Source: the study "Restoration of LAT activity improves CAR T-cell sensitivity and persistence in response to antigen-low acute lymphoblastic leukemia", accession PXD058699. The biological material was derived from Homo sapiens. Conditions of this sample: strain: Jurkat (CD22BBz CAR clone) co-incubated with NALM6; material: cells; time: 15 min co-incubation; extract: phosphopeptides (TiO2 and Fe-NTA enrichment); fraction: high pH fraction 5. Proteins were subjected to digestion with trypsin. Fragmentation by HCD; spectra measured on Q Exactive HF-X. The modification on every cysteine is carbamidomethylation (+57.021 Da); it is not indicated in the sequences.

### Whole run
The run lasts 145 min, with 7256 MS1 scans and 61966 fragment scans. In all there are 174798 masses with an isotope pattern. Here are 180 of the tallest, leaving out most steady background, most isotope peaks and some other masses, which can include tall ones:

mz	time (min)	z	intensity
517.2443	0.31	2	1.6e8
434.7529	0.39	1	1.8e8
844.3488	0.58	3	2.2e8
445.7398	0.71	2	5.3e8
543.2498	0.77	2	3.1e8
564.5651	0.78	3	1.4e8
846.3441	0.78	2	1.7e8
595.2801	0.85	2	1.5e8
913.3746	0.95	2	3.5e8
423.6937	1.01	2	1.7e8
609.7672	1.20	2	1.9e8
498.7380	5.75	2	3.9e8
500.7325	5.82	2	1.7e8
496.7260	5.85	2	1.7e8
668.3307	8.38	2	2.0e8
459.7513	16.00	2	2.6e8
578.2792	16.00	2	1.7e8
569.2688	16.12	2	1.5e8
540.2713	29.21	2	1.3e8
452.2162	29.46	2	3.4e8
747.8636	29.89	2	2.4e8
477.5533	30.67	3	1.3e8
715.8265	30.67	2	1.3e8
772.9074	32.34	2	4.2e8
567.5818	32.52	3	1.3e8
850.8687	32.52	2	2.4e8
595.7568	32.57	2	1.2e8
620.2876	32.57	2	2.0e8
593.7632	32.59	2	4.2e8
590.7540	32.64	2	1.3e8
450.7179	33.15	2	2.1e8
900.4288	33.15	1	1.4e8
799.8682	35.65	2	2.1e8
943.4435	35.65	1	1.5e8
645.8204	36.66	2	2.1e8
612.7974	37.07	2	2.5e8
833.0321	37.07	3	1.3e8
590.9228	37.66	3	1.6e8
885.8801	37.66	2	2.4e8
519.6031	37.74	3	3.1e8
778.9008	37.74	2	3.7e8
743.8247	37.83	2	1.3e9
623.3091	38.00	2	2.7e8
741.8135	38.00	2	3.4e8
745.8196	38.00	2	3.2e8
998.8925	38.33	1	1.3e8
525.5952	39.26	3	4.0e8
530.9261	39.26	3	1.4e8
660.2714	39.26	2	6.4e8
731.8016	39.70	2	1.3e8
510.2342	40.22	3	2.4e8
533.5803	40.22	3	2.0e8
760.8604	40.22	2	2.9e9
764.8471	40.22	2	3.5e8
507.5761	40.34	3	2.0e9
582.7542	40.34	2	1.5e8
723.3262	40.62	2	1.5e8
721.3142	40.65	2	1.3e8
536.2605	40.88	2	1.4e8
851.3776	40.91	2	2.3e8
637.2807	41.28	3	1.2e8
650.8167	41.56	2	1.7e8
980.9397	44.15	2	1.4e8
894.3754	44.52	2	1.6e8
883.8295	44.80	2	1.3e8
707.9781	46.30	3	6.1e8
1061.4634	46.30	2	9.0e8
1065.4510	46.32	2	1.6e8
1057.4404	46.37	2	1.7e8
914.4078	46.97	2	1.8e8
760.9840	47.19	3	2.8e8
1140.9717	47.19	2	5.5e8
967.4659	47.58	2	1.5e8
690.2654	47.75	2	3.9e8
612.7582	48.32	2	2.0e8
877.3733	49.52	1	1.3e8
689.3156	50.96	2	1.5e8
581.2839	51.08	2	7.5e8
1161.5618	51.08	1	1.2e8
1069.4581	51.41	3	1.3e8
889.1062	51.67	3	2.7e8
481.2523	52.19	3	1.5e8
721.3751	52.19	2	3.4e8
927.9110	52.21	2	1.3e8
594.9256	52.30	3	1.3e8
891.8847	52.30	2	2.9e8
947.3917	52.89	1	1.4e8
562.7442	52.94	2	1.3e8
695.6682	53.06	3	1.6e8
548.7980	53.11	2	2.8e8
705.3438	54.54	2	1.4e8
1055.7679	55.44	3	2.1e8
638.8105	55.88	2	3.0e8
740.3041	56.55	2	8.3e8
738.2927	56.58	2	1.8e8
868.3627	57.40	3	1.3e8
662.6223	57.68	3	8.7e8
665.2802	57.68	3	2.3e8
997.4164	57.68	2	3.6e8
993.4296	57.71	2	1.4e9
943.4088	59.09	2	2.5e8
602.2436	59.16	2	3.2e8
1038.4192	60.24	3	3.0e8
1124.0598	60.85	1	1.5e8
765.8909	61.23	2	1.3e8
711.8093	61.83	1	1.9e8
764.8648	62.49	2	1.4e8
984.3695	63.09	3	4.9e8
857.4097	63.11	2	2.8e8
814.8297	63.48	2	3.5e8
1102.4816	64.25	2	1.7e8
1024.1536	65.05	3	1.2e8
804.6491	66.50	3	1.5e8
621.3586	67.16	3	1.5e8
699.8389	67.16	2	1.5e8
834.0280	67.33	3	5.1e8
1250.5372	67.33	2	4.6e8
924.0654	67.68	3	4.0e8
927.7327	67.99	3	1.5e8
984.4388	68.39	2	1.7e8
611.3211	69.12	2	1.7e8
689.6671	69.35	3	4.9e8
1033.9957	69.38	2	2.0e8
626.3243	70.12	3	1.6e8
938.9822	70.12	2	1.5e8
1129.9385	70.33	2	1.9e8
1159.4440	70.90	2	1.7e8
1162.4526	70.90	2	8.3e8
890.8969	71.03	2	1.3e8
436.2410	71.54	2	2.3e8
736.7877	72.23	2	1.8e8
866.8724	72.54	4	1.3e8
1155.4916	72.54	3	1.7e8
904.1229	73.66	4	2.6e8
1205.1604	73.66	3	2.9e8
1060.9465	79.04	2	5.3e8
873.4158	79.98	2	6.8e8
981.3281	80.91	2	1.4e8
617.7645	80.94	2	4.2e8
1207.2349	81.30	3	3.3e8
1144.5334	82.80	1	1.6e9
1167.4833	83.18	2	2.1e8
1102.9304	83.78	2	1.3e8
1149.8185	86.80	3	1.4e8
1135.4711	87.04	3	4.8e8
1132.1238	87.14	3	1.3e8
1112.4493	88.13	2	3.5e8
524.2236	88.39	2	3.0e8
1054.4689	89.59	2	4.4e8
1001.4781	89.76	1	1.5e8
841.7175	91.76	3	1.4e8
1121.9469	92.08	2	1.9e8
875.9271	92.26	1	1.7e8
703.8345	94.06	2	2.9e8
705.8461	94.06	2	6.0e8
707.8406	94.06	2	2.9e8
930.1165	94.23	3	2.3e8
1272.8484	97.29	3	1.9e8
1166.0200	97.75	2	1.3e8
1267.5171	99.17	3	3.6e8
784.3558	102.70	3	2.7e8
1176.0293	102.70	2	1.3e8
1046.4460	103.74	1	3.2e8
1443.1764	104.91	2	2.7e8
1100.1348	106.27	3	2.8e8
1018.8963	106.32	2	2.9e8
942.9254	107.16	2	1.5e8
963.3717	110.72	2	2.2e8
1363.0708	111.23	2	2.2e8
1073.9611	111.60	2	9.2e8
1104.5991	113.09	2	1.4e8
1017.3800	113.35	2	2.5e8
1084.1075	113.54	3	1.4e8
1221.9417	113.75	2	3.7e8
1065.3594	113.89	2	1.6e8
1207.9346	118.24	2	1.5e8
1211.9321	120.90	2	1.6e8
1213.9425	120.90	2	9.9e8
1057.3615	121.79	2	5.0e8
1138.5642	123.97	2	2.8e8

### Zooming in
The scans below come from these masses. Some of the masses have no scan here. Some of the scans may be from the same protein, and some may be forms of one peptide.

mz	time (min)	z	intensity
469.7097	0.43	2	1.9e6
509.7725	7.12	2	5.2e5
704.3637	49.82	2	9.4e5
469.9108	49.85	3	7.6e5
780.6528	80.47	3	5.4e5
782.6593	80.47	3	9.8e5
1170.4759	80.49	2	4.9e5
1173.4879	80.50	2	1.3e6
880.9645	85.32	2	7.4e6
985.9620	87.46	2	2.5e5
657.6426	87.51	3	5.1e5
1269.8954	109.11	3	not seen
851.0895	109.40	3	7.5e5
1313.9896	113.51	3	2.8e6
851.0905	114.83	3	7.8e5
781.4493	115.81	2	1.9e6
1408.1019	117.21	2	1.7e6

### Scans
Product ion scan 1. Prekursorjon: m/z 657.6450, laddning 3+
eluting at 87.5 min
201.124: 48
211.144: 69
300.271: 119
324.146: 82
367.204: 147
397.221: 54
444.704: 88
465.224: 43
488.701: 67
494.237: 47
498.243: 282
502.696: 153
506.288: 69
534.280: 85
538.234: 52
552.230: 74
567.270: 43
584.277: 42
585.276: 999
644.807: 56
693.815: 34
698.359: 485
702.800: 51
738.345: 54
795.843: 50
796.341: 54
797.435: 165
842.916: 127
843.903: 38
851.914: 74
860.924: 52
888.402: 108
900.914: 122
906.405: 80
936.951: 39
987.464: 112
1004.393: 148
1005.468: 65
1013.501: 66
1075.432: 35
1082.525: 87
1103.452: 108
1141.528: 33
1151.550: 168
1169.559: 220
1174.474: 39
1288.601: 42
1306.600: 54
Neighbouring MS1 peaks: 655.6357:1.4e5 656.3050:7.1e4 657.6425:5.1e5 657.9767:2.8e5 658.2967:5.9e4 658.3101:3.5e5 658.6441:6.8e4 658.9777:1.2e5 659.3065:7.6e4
Explained peaks: 201.124 = IS internal; 211.144 = PL internal; 324.146 = WH internal; 367.204 = y3+; 397.221 = PLW internal; 498.243 = y4+; 534.280 = PLWH internal; 567.270 = y5-H2O+; 585.276 = y5+; 698.359 = y6+; 702.800 = y12++; 795.843 = y13++; 796.341 = y13++ isotope; 797.435 = y7+; 851.914 = y15-H3PO4++; 900.914 = y15++; 1013.501 = y9+; 1082.525 = y10-H3PO4+; 1169.559 = y11-H3PO4+; 1306.600 = y12-H3PO4+
Peptide call: VAPLWHSS[+79.9663]SEVISMADR[+6.0201]
ID confidence: moderate, 75%
Also possible: VAPLWHS[+79.9663]SSEVISMADR[+6.0201], very weak, 15%; VAPLWHSSS[+79.9663]EVISMADR[+6.0201], very weak, 5%
The doubt is over which residue is modified.
Protein: Signal-induced proliferation-associated 1-like protein 1 (SIPA1L1, O43166)

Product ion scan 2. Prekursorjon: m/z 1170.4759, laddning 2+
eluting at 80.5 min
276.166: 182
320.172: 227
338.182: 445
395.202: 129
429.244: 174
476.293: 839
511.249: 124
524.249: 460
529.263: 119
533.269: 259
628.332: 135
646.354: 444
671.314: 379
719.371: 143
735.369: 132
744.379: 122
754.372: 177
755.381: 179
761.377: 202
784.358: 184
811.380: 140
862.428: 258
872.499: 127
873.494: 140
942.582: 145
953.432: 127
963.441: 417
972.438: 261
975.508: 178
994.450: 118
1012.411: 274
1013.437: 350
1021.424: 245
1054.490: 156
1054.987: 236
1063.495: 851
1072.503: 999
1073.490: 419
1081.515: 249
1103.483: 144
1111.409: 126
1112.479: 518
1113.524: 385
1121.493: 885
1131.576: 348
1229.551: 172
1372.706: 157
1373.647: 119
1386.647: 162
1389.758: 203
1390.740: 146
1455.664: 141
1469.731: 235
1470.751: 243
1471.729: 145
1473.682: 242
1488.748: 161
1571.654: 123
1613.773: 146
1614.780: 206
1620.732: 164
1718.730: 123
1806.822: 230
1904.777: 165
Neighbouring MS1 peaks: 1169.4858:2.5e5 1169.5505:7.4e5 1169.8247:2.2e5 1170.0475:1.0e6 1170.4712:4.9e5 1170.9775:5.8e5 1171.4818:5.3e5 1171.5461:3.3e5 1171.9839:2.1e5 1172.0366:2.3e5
Explained peaks: 276.166 = y2+; 320.172 = b3-H2O+; 338.182 = b3+; 395.202 = b4+; 524.249 = b5+; 533.269 = y4+; 628.332 = y5-H2O+; 646.354 = y5+; 671.314 = b6+; 761.377 = y6+; 811.380 = b8-H3PO4+; 862.428 = y7+; 975.508 = y8+; 1013.437 = b10-H3PO4+; 1021.424 = y18-H3PO4++; 1111.409 = b10+; 1121.493 = prec-H3PO4++; 1131.576 = y10-H3PO4+; 1229.551 = y10+; 1571.654 = y14-H3PO4+; 1718.730 = y15-H3PO4+; 1904.777 = y17-H3PO4+
Peptide call: SLHGEFS[+79.9663]ASDSS[+79.9663]LTDIQETR
ID confidence: weak, 40%
Also possible: SLHGEFSAS[+79.9663]DSS[+79.9663]LTDIQETR, very weak, 30%; SLHGEFS[+79.9663]ASDS[+79.9663]SLTDIQETR, very weak, 15%; SLHGEFSAS[+79.9663]DS[+79.9663]SLTDIQETR, very weak, 10%
The doubt is over which residue is modified.
Protein: Signal-induced proliferation-associated 1-like protein 1 (SIPA1L1, O43166)

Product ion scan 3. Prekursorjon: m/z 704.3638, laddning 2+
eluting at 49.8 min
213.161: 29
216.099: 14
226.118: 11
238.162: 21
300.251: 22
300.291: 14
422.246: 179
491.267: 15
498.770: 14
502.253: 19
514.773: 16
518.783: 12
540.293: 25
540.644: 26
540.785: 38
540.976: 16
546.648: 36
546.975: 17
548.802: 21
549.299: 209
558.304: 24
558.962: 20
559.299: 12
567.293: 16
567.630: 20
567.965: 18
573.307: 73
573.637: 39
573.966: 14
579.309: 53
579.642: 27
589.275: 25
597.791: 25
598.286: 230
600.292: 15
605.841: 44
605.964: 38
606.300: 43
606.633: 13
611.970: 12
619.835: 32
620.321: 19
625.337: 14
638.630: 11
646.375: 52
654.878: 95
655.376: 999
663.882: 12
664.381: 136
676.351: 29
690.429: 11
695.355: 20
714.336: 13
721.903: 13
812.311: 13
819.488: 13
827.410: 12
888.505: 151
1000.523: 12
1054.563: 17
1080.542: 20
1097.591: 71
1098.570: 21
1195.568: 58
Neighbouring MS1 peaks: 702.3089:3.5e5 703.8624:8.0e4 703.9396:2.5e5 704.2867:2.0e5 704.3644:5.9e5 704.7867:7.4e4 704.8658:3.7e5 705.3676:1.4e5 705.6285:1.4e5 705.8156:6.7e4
Explained peaks: 213.161 = b2+; 238.162 = y2+; 422.246 = y4+; 491.267 = y5-H3PO4+; 549.299 = y10-H3PO4++; 589.275 = y10-H2O++; 598.286 = y10++; 605.841 = y11-H3PO4++; 620.321 = y6-H3PO4+; 655.376 = prec-H3PO4++; 690.429 = b6+; 695.355 = prec-H2O++; 819.488 = b7+; 888.505 = b8-H3PO4+; 1000.523 = y9-H3PO4+; 1097.591 = y10-H3PO4+; 1195.568 = y10+
Peptide call: VLPAFR[+6.0201]ES[+79.9663]PSGR[+6.0201]
ID confidence: very strong, 99%
Protein: Signal-induced proliferation-associated 1-like protein 1 (SIPA1L1, O43166)

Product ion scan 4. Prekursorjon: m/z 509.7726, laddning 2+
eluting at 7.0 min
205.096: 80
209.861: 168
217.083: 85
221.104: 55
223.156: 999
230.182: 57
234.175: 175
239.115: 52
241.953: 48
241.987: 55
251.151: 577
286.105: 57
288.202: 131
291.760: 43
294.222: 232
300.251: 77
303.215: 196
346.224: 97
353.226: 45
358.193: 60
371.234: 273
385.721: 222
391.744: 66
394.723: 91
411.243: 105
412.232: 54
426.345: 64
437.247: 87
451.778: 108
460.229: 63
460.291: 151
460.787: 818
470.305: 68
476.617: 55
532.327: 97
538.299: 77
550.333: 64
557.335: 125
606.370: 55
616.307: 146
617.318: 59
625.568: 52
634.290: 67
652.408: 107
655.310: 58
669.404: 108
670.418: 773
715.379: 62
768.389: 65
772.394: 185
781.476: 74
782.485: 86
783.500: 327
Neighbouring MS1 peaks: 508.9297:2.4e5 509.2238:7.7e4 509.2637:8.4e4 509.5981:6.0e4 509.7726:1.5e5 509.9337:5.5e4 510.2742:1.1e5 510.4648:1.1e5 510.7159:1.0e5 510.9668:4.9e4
Explained peaks: 223.156 = a2+; 234.175 = y2-H3PO4+; 251.151 = b2+; 346.224 = b3-H2O+; 371.234 = y3-H3PO4+; 385.721 = b7-H3PO4++; 437.247 = LSVH internal; 460.787 = prec-H3PO4++; 470.305 = y4-H3PO4+; 532.327 = b5-H2O+; 550.333 = b5+; 557.335 = y5-H3PO4+; 655.310 = y5+; 670.418 = y6-H3PO4+; 768.389 = y6+; 783.500 = y7-H3PO4+
Peptide call: HILSVHT[+79.9663]K[+4.0251]
ID confidence: weak, 50%
Also possible: HIISVHT[+79.9663]K[+4.0251], weak, 50%
Mass alone cannot separate the I and L versions.
Protein: Zinc finger Y-chromosomal protein (ZFY, P08048) (or a close relative)

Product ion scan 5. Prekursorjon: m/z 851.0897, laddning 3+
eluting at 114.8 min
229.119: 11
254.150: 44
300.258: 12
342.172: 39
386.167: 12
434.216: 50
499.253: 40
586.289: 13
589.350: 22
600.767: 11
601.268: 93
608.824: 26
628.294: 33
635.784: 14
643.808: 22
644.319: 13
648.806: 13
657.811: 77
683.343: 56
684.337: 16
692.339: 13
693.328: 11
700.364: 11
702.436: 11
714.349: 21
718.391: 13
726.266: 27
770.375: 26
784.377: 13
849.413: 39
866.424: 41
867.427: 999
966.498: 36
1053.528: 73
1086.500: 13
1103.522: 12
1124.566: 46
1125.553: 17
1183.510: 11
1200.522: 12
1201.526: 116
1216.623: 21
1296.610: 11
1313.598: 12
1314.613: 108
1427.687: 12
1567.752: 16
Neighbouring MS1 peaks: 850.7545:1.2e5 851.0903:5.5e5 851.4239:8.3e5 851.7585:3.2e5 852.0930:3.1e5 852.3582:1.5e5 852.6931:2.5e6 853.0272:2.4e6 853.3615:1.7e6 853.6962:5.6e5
Explained peaks: 229.119 = DL internal; 342.172 = y7++; 386.167 = b4-H3PO4+; 434.216 = y9++; 499.253 = y5+; 586.289 = y6+; 601.268 = b10++; 608.824 = b11-H3PO4++; 628.294 = b6-H3PO4+; 648.806 = b11-H2O++; 657.811 = b11++; 683.343 = y7+; 714.349 = b12++; 726.266 = b6+; 770.375 = y8+; 784.377 = b14-H2O++; 849.413 = y9-H2O+; 867.427 = y9+; 966.498 = y10+; 1053.528 = y11+; 1086.500 = b9+; 1124.566 = y12+; 1183.510 = b10-H2O+; 1201.526 = b10+; 1216.623 = b11-H3PO4+; 1296.610 = b11-H2O+; 1314.613 = b11+; 1427.687 = b12+; 1567.752 = b14-H2O+
Peptide call: TS[+79.9663]NTLEK[+4.0251]DLDLLASVPSPSSSGSR[+6.0201]
ID confidence: weak, 50%
Also possible: TSNT[+79.9663]LEK[+4.0251]DLDLLASVPSPSSSGSR[+6.0201], very weak, 35%; T[+79.9663]SNTLEK[+4.0251]DLDLLASVPSPSSSGSR[+6.0201], very weak, 15%
The doubt is over which residue is modified.
Protein: Stromal membrane-associated protein 2 (SMAP2, Q8WU79)

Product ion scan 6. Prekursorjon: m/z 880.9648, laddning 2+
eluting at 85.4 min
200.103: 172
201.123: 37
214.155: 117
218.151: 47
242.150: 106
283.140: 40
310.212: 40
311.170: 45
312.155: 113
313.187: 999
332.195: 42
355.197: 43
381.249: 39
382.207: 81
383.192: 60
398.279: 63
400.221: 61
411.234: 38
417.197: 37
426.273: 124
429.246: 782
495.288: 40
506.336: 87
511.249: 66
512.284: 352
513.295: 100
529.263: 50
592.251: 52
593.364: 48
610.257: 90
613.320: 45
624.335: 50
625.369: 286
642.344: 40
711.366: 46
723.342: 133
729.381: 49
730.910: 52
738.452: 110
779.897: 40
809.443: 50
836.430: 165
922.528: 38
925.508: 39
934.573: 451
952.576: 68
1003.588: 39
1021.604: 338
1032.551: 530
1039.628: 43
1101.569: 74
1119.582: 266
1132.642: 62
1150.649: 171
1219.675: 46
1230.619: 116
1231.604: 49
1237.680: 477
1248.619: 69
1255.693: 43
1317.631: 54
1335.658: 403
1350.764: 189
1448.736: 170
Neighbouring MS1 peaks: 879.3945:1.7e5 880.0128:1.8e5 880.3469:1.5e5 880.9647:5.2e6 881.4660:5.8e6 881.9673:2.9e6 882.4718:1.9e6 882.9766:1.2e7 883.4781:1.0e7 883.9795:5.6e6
Explained peaks: 200.103 = AQ internal; 201.123 = y2-NH3+; 214.155 = QL-CO internal; 218.151 = y2+; 242.150 = QL internal; 283.140 = PNA internal; 310.212 = PVI internal; 313.187 = b3+; 332.195 = y3+; 398.279 = a4+; 400.221 = AQLS internal; 411.234 = y4-H2O+; 417.197 = LSES internal; 426.273 = b4+; 429.246 = y4+; 495.288 = b5-H2O+; 512.284 = y5-H3PO4+; 513.295 = b5+; 592.251 = y5-H2O+; 610.257 = y5+; 624.335 = b6-H2O+; 625.369 = y6-H3PO4+; 642.344 = b6+; 711.366 = b7-H2O+; 723.342 = y6+; 729.381 = b7+; 738.452 = y7-H3PO4+; 779.897 = y14-H2O++; 836.430 = y7+; 925.508 = b9+; 934.573 = y9-H3PO4+; 1021.604 = y10-H3PO4+; 1032.551 = y9+; 1101.569 = y10-H2O+; 1119.582 = y10+; 1150.649 = y11-H3PO4+; 1230.619 = y11-H2O+; 1231.604 = y11-NH3+; 1237.680 = y12-H3PO4+; 1248.619 = y11+; 1317.631 = y12-H2O+; 1335.658 = y12+; 1350.764 = y13-H3PO4+; 1448.736 = y13+
Peptide call: IAQLSESPVILT[+79.9663]PNAK
ID confidence: very strong, 99%
Protein: Rho GTPase-activating protein 11A (ARHGAP11A, Q6P4F7)

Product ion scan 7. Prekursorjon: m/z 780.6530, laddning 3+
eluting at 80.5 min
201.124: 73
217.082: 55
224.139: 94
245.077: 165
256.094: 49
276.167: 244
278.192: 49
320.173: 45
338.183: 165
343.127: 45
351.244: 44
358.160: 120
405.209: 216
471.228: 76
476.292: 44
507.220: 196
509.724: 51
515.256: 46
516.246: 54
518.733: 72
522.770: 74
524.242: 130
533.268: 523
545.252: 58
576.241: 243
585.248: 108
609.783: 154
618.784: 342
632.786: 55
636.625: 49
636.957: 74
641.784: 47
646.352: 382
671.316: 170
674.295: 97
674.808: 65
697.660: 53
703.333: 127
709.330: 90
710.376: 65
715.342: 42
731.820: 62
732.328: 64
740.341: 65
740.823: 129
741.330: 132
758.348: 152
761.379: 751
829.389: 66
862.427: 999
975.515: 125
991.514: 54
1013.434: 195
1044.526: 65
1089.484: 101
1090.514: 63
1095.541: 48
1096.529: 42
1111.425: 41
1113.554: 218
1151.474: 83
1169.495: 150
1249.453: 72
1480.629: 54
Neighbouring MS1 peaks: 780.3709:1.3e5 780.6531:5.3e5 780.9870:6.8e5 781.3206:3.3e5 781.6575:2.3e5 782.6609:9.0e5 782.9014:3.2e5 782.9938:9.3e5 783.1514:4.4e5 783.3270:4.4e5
Explained peaks: 201.124 = b2+; 217.082 = TD internal; 276.167 = y2+; 320.173 = b3-H2O+; 338.183 = b3+; 405.209 = y3+; 507.220 = b10-H3PO4++; 515.256 = y4-H2O+; 516.246 = y4-NH3+; 522.770 = y9-H3PO4++; 524.242 = b5+; 533.268 = y4+; 646.352 = y5+; 671.316 = b6+; 740.341 = b7-H2O+; 758.348 = b7+; 761.379 = y6+; 829.389 = b8+; 862.427 = y7+; 975.515 = y8+; 1013.434 = b10-H3PO4+; 1044.526 = y9-H3PO4+
Peptide call: SLHGEFSAS[+79.9663]DSS[+79.9663]LTDIQETR
ID confidence: moderate, 80%
Also possible: SLHGEFSASDS[+79.9663]S[+79.9663]LTDIQETR, very weak, 10%; SLHGEFSAS[+79.9663]DS[+79.9663]SLTDIQETR, very weak, 5%
The doubt is over which residue is modified.
Protein: Signal-induced proliferation-associated 1-like protein 1 (SIPA1L1, O43166)

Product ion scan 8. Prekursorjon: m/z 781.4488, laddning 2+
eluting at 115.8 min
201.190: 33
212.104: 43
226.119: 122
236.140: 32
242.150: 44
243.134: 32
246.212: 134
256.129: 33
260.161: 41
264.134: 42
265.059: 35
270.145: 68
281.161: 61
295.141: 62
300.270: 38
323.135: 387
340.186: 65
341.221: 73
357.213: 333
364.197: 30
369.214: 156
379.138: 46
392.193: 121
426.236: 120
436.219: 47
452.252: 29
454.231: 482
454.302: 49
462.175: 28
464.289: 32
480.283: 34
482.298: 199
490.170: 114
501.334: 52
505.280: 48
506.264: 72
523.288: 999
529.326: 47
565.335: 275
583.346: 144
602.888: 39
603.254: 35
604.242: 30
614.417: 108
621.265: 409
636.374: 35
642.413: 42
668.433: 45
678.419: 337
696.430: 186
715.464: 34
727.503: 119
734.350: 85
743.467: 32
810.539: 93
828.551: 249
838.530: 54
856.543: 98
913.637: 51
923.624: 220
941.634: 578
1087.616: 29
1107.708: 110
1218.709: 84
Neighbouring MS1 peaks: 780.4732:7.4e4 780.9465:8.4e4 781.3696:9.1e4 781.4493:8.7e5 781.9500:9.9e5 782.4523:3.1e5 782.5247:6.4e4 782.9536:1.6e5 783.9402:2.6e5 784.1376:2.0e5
Explained peaks: 226.119 = PQ internal; 242.150 = y2-H2O+; 243.134 = y2-NH3+; 246.212 = b2+; 256.129 = PTG internal; 260.161 = y2+; 265.059 = PS[+79.9663] internal; 340.186 = y3-NH3+; 357.213 = y3+; 369.214 = PTGL internal; 426.236 = y4-H3PO4+; 482.298 = PTGLL internal; 490.170 = PS[+79.9663]PQ internal; 501.334 = b5+; 523.288 = y5-H3PO4+; 583.346 = PTGLLT internal; 602.888 = b12-H3PO4++; 603.254 = y5-H2O+; 604.242 = y5-NH3+; 614.417 = b6+; 621.265 = y5+; 636.374 = y6-H3PO4+; 727.503 = b7+; 734.350 = y6+; 810.539 = b8-H2O+; 828.551 = b8+; 913.637 = a9+; 923.624 = b9-H2O+; 941.634 = b9+; 1107.708 = b11-H3PO4+; 1218.709 = y12-H3PO4+
Peptide call: IK[+4.0251]PTGLLTIPS[+79.9663]PQI
ID confidence: very strong, 99%
Protein: TBC domain-containing protein kinase-like protein (TBCK, Q8TEA7)

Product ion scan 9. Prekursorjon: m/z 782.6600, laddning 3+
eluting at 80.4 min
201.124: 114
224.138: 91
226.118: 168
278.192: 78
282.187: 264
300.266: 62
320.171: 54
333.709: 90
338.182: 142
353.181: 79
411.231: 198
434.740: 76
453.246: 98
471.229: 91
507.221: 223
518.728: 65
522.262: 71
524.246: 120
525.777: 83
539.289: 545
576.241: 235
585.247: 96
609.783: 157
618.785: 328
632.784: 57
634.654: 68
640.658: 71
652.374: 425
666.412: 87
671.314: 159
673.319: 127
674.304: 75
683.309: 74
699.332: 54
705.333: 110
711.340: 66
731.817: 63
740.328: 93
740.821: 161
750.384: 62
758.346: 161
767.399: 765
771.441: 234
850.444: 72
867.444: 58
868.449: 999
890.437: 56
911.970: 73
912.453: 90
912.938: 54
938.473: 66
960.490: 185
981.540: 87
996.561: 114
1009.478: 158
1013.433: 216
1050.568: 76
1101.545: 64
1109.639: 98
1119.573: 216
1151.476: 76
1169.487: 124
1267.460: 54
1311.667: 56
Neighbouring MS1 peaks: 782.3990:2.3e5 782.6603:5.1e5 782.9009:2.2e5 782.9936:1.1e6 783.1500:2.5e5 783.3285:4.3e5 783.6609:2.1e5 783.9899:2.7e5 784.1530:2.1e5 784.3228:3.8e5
Explained peaks: 201.124 = b2+; 282.187 = y2+; 320.171 = b3-H2O+; 338.182 = b3+; 411.231 = y3+; 507.221 = b10-H3PO4++; 522.262 = y4-NH3+; 524.246 = b5+; 525.777 = y9-H3PO4++; 539.289 = y4+; 652.374 = y5+; 671.314 = b6+; 758.346 = b7+; 767.399 = y6+; 850.444 = y7-H2O+; 868.449 = y7+; 981.540 = y8+; 1013.433 = b10-H3PO4+; 1267.460 = b12-H3PO4+
Peptide call: SLHGEFSAS[+79.9663]DSS[+79.9663]LTDIQETR[+6.0201]
ID confidence: weak, 55%
Also possible: SLHGEFSAS[+79.9663]DS[+79.9663]SLTDIQETR[+6.0201], very weak, 30%; SLHGEFSASDS[+79.9663]S[+79.9663]LTDIQETR[+6.0201], very weak, 10%
The doubt is over which residue is modified.
Protein: Signal-induced proliferation-associated 1-like protein 1 (SIPA1L1, O43166)

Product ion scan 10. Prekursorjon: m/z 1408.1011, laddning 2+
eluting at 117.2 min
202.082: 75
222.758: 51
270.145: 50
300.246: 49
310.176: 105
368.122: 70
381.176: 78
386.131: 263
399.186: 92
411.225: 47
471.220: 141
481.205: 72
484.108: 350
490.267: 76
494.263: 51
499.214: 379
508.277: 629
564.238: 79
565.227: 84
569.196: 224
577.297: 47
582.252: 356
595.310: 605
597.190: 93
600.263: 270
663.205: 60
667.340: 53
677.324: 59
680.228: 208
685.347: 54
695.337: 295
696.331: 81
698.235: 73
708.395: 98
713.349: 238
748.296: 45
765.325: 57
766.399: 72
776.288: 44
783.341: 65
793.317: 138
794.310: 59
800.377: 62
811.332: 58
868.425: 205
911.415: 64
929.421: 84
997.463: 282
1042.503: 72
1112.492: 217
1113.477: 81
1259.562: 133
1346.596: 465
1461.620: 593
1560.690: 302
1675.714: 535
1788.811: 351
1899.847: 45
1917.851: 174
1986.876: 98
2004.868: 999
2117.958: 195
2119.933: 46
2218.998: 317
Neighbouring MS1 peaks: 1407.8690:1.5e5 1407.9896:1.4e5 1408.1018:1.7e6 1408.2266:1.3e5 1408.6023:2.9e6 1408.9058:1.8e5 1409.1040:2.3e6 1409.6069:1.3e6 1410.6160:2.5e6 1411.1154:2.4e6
Explained peaks: 202.082 = b2+; 310.176 = y2+; 386.131 = b4-H3PO4+; 411.225 = y3+; 484.108 = b4+; 490.267 = y4-H2O+; 499.214 = b5-H3PO4+; 508.277 = y4+; 569.196 = a5+; 577.297 = y5-H2O+; 595.310 = y5+; 597.190 = b5+; 600.263 = b6-H3PO4+; 680.228 = b6-H2O+; 698.235 = b6+; 708.395 = y6+; 713.349 = b7-H3PO4+; 793.317 = b7-H2O+; 800.377 = b8-H3PO4+; 811.332 = b7+; 868.425 = y7+; 929.421 = b9-H3PO4+; 997.463 = y8+; 1042.503 = b10-H3PO4+; 1112.492 = y9+; 1259.562 = y10+; 1346.596 = y11+; 1461.620 = y12+; 1560.690 = y13+; 1675.714 = y14+; 1788.811 = y15+; 1899.847 = y16-H2O+; 1917.851 = y16+; 1986.876 = y17-H2O+; 2004.868 = y17+; 2117.958 = y18+; 2218.998 = y19+
Peptide call: SNS[+79.9663]DITISELDVDSFDECISPTYK
ID confidence: strong, 95%
Protein: Signal-induced proliferation-associated 1-like protein 1 (SIPA1L1, O43166)

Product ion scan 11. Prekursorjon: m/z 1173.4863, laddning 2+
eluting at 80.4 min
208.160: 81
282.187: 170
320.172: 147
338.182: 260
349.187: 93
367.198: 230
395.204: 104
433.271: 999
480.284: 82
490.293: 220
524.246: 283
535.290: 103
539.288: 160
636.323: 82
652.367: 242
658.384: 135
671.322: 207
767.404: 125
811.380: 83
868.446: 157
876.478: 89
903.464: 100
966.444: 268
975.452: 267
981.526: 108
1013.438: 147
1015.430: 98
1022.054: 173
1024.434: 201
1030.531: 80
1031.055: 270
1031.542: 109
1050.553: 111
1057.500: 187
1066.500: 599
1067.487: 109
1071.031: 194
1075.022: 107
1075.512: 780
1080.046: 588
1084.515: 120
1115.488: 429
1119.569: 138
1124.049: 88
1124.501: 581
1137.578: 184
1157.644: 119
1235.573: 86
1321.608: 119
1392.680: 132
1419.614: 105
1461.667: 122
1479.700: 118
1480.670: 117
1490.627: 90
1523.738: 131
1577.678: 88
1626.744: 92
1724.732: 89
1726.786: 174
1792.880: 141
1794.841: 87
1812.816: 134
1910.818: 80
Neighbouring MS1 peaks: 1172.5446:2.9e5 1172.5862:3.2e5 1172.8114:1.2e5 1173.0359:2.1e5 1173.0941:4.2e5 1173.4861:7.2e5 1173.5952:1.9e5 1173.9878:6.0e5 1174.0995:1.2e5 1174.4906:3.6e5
Explained peaks: 282.187 = y2+; 320.172 = b3-H2O+; 338.182 = b3+; 395.204 = b4+; 524.246 = b5+; 539.288 = y4+; 652.367 = y5+; 671.322 = b6+; 767.404 = y6+; 811.380 = b8-H2O+; 868.446 = y7+; 981.526 = y8+; 1013.438 = b10-H3PO4+; 1024.434 = y18-H3PO4++; 1050.553 = y9-H3PO4+; 1124.501 = prec-H3PO4++; 1137.578 = y10-H3PO4+; 1235.573 = y10+; 1419.614 = y12-H3PO4+; 1577.678 = y14-H3PO4+; 1724.732 = y15-H3PO4+; 1910.818 = y17-H3PO4+
Peptide call: SLHGEFSAS[+79.9663]DSS[+79.9663]LTDIQETR[+6.0201]
ID confidence: moderate, 75%
Also possible: SLHGEFSAS[+79.9663]DS[+79.9663]SLTDIQETR[+6.0201], very weak, 15%; SLHGEFS[+79.9663]ASDSS[+79.9663]LTDIQETR[+6.0201], very weak, 5%
The doubt is over which residue is modified.
Protein: Signal-induced proliferation-associated 1-like protein 1 (SIPA1L1, O43166)

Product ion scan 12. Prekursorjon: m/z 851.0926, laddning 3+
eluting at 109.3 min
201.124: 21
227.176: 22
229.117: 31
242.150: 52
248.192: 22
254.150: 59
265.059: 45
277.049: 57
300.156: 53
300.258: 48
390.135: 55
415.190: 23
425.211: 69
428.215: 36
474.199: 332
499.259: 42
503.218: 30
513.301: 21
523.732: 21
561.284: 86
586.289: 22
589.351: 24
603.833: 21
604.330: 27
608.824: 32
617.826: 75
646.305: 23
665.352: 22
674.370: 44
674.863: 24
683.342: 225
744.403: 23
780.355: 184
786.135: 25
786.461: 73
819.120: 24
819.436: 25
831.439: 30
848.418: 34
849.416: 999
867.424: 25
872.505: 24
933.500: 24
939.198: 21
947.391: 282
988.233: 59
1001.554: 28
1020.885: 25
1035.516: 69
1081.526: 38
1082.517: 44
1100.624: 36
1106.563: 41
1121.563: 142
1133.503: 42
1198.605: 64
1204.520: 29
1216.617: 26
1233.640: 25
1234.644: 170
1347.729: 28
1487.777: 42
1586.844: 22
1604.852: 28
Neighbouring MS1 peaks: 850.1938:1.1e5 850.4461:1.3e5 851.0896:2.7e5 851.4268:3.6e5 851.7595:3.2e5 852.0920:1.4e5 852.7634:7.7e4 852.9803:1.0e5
Explained peaks: 201.124 = DL-CO internal; 227.176 = LL internal; 229.117 = DL internal; 265.059 = PS[+79.9663] internal; 425.211 = y9-H3PO4++; 474.199 = y9++; 499.259 = y5+; 523.732 = y10++; 561.284 = b10++; 586.289 = y6+; 608.824 = b11-H2O++; 617.826 = b11++; 646.305 = b6+; 674.370 = b12++; 683.342 = y7+; 744.403 = b14-H2O++; 849.416 = y9-H3PO4+; 947.391 = y9+; 1035.516 = y11-H3PO4+; 1106.563 = y12-H3PO4+; 1121.563 = b10+; 1133.503 = y11+; 1204.520 = y12+; 1234.644 = b11+; 1347.729 = b12+; 1487.777 = b14-H2O+; 1586.844 = b15-H2O+; 1604.852 = b15+
Peptide call: TSNTLEK[+4.0251]DLDLLASVPS[+79.9663]PSSSGSR[+6.0201]
ID confidence: strong, 90%
Protein: Stromal membrane-associated protein 2 (SMAP2, Q8WU79)

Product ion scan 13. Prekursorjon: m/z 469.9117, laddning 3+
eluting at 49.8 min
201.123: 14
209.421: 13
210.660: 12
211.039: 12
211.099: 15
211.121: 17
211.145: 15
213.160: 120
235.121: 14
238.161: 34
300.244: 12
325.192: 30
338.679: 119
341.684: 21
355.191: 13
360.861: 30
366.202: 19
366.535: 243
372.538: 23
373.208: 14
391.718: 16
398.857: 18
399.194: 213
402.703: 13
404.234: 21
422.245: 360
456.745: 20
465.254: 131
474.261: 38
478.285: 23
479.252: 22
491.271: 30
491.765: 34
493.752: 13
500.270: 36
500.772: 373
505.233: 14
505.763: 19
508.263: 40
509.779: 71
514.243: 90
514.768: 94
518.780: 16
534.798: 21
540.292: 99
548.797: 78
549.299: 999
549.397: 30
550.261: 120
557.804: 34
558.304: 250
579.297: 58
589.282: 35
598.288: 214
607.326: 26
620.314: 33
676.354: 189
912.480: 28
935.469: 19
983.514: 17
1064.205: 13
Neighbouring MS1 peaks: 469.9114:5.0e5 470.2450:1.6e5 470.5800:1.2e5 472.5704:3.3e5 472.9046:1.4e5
The same neutral mass as scan 3, in a different charge state and at about the same time. Shared peaks include that scan's b2+, y2+, y4+ and y10++.
Explained peaks: 211.145 = LP internal; 213.160 = b2+; 238.161 = y2+; 325.192 = y3+; 391.718 = y7-H3PO4++; 399.194 = y10+++; 404.234 = y4-H2O+; 422.245 = y4+; 465.254 = y8-H3PO4++; 478.285 = PAFR[+6.0201] internal; 491.271 = y5-H3PO4+; 500.772 = y9-H3PO4++; 505.233 = y8-H2O++; 514.243 = y8++; 549.299 = y10-H3PO4++; 589.282 = y10-H2O++; 598.288 = y10++; 607.326 = PAFR[+6.0201]E internal; 620.314 = y6-H3PO4+
Peptide call: VLPAFR[+6.0201]ES[+79.9663]PSGR[+6.0201]
ID confidence: very strong, 99%
Protein: Signal-induced proliferation-associated 1-like protein 1 (SIPA1L1, O43166)

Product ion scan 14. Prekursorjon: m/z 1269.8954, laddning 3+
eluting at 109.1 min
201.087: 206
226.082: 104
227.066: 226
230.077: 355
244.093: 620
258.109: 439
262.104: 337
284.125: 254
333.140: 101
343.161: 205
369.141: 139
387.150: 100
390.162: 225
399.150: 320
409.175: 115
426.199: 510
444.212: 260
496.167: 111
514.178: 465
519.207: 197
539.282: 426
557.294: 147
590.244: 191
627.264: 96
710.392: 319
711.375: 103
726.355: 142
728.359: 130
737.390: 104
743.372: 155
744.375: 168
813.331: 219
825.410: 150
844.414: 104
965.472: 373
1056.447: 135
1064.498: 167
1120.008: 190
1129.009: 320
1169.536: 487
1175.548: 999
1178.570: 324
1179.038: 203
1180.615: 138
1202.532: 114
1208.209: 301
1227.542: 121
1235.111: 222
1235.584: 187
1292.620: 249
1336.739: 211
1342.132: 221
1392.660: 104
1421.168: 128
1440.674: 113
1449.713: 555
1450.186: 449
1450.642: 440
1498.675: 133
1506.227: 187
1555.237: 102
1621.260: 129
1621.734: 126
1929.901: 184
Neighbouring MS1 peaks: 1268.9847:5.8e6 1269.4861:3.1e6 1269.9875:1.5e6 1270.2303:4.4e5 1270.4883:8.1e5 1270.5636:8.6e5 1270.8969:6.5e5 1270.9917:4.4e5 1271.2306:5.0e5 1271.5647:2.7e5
Explained peaks: 284.125 = b3+; 710.392 = y6+; 737.390 = y13++; 813.331 = b8+; 825.410 = y7+; 1180.615 = y10+; 1336.739 = y12+; 1621.734 = b31-H3PO4++
Peptide call: ADPGEDDLGGTVDIVES[+79.9663]EPENDHGVELLDQNSSIR[+6.0201]
ID confidence: weak, 50%
Also possible: ADPGEDDLGGT[+79.9663]VDIVESEPENDHGVELLDQNSSIR[+6.0201], very weak, 10%
The doubt is over which residue is modified.
Protein: Zinc finger Y-chromosomal protein (ZFY, P08048) (or a close relative), if the peptide is right

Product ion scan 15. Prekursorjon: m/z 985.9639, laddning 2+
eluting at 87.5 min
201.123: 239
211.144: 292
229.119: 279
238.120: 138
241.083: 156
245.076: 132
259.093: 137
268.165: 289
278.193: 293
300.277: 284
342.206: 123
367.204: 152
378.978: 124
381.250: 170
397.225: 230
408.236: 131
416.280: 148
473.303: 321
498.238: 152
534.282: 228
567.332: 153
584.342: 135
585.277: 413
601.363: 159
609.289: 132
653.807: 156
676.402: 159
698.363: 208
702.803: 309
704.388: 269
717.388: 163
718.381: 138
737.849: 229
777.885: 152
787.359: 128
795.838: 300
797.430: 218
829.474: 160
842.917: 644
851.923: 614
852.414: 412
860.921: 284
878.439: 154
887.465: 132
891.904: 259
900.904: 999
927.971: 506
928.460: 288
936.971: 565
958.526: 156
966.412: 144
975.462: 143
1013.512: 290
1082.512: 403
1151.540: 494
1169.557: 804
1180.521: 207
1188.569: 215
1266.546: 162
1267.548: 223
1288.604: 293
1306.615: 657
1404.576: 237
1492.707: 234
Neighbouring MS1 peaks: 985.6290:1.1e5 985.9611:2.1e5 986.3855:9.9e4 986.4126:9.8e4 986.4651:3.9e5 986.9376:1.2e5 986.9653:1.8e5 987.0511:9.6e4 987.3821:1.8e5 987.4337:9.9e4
Explained peaks: 201.123 = IS internal; 211.144 = PL internal; 229.119 = EV internal; 268.165 = b3+; 342.206 = EVI internal; 367.204 = y3+; 381.250 = b4+; 397.225 = PLW internal; 498.238 = y4+; 534.282 = PLWH internal; 567.332 = b5+; 585.277 = y5+; 653.807 = y12-H3PO4++; 698.363 = y6+; 702.803 = y12++; 704.388 = b6+; 795.838 = y13++; 797.430 = y7+; 851.923 = y15-H3PO4++; 891.904 = y15-H2O++; 900.904 = y15++; 936.971 = prec-H3PO4++; 1013.512 = y9+; 1082.512 = y10-H3PO4+; 1169.557 = y11-H3PO4+; 1180.521 = y10+; 1267.548 = y11+; 1306.615 = y12-H3PO4+; 1404.576 = y12+; 1492.707 = y13-H3PO4+
Peptide call: VAPLWHSS[+79.9663]SEVISMADR[+6.0201]
ID confidence: moderate, 75%
Also possible: VAPLWHSSS[+79.9663]EVISMADR[+6.0201], very weak, 20%
The doubt is over which residue is modified.
Protein: Signal-induced proliferation-associated 1-like protein 1 (SIPA1L1, O43166)

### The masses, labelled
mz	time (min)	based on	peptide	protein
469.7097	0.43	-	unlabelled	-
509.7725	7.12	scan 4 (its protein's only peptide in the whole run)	HILSVHT[+79.9663]K[+4.0251] (I or L uncertain)	ZFY (or a close relative) (rests on one peptide)
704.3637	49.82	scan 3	VLPAFR[+6.0201]ES[+79.9663]PSGR[+6.0201]	SIPA1L1
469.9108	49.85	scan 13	VLPAFR[+6.0201]ES[+79.9663]PSGR[+6.0201]	SIPA1L1
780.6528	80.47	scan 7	SLHGEFSAS[+79.9663]DSS[+79.9663]LTDIQETR (site uncertain)	SIPA1L1
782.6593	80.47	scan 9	SLHGEFSAS[+79.9663]DSS[+79.9663]LTDIQETR[+6.0201] (site uncertain)	SIPA1L1
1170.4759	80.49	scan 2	SLHGEFS[+79.9663]ASDSS[+79.9663]LTDIQETR (site uncertain)	SIPA1L1
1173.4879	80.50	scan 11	SLHGEFSAS[+79.9663]DSS[+79.9663]LTDIQETR[+6.0201] (site uncertain)	SIPA1L1
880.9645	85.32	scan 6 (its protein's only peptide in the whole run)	IAQLSESPVILT[+79.9663]PNAK	ARHGAP11A (rests on one peptide)
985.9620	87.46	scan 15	VAPLWHSS[+79.9663]SEVISMADR[+6.0201] (site uncertain)	SIPA1L1
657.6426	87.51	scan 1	VAPLWHSS[+79.9663]SEVISMADR[+6.0201] (site uncertain)	SIPA1L1
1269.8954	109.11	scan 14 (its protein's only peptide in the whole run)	ADPGEDDLGGTVDIVES[+79.9663]EPENDHGVELLDQNSSIR[+6.0201] (uncertain)	ZFY (or a close relative), if the peptide is right (rests on one peptide)
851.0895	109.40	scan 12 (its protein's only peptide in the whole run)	TSNTLEK[+4.0251]DLDLLASVPS[+79.9663]PSSSGSR[+6.0201]	SMAP2 (rests on one peptide)
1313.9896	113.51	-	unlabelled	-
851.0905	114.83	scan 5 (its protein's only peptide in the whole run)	TS[+79.9663]NTLEK[+4.0251]DLDLLASVPSPSSSGSR[+6.0201] (site uncertain)	SMAP2 (rests on one peptide)
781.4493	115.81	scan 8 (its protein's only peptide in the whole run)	IK[+4.0251]PTGLLTIPS[+79.9663]PQI	TBCK (rests on one peptide)
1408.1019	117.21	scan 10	SNS[+79.9663]DITISELDVDSFDECISPTYK	SIPA1L1

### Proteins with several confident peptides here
- Scans 1, 2, 3, 7, 9, 10, 11, 13 and 15: 4 peptides of Signal-induced proliferation-associated 1-like protein 1 (SIPA1L1, O43166). These scans cover residues 174-197, 1248-1259, 1359-1375 and 1639-1658 of its 1804 residues.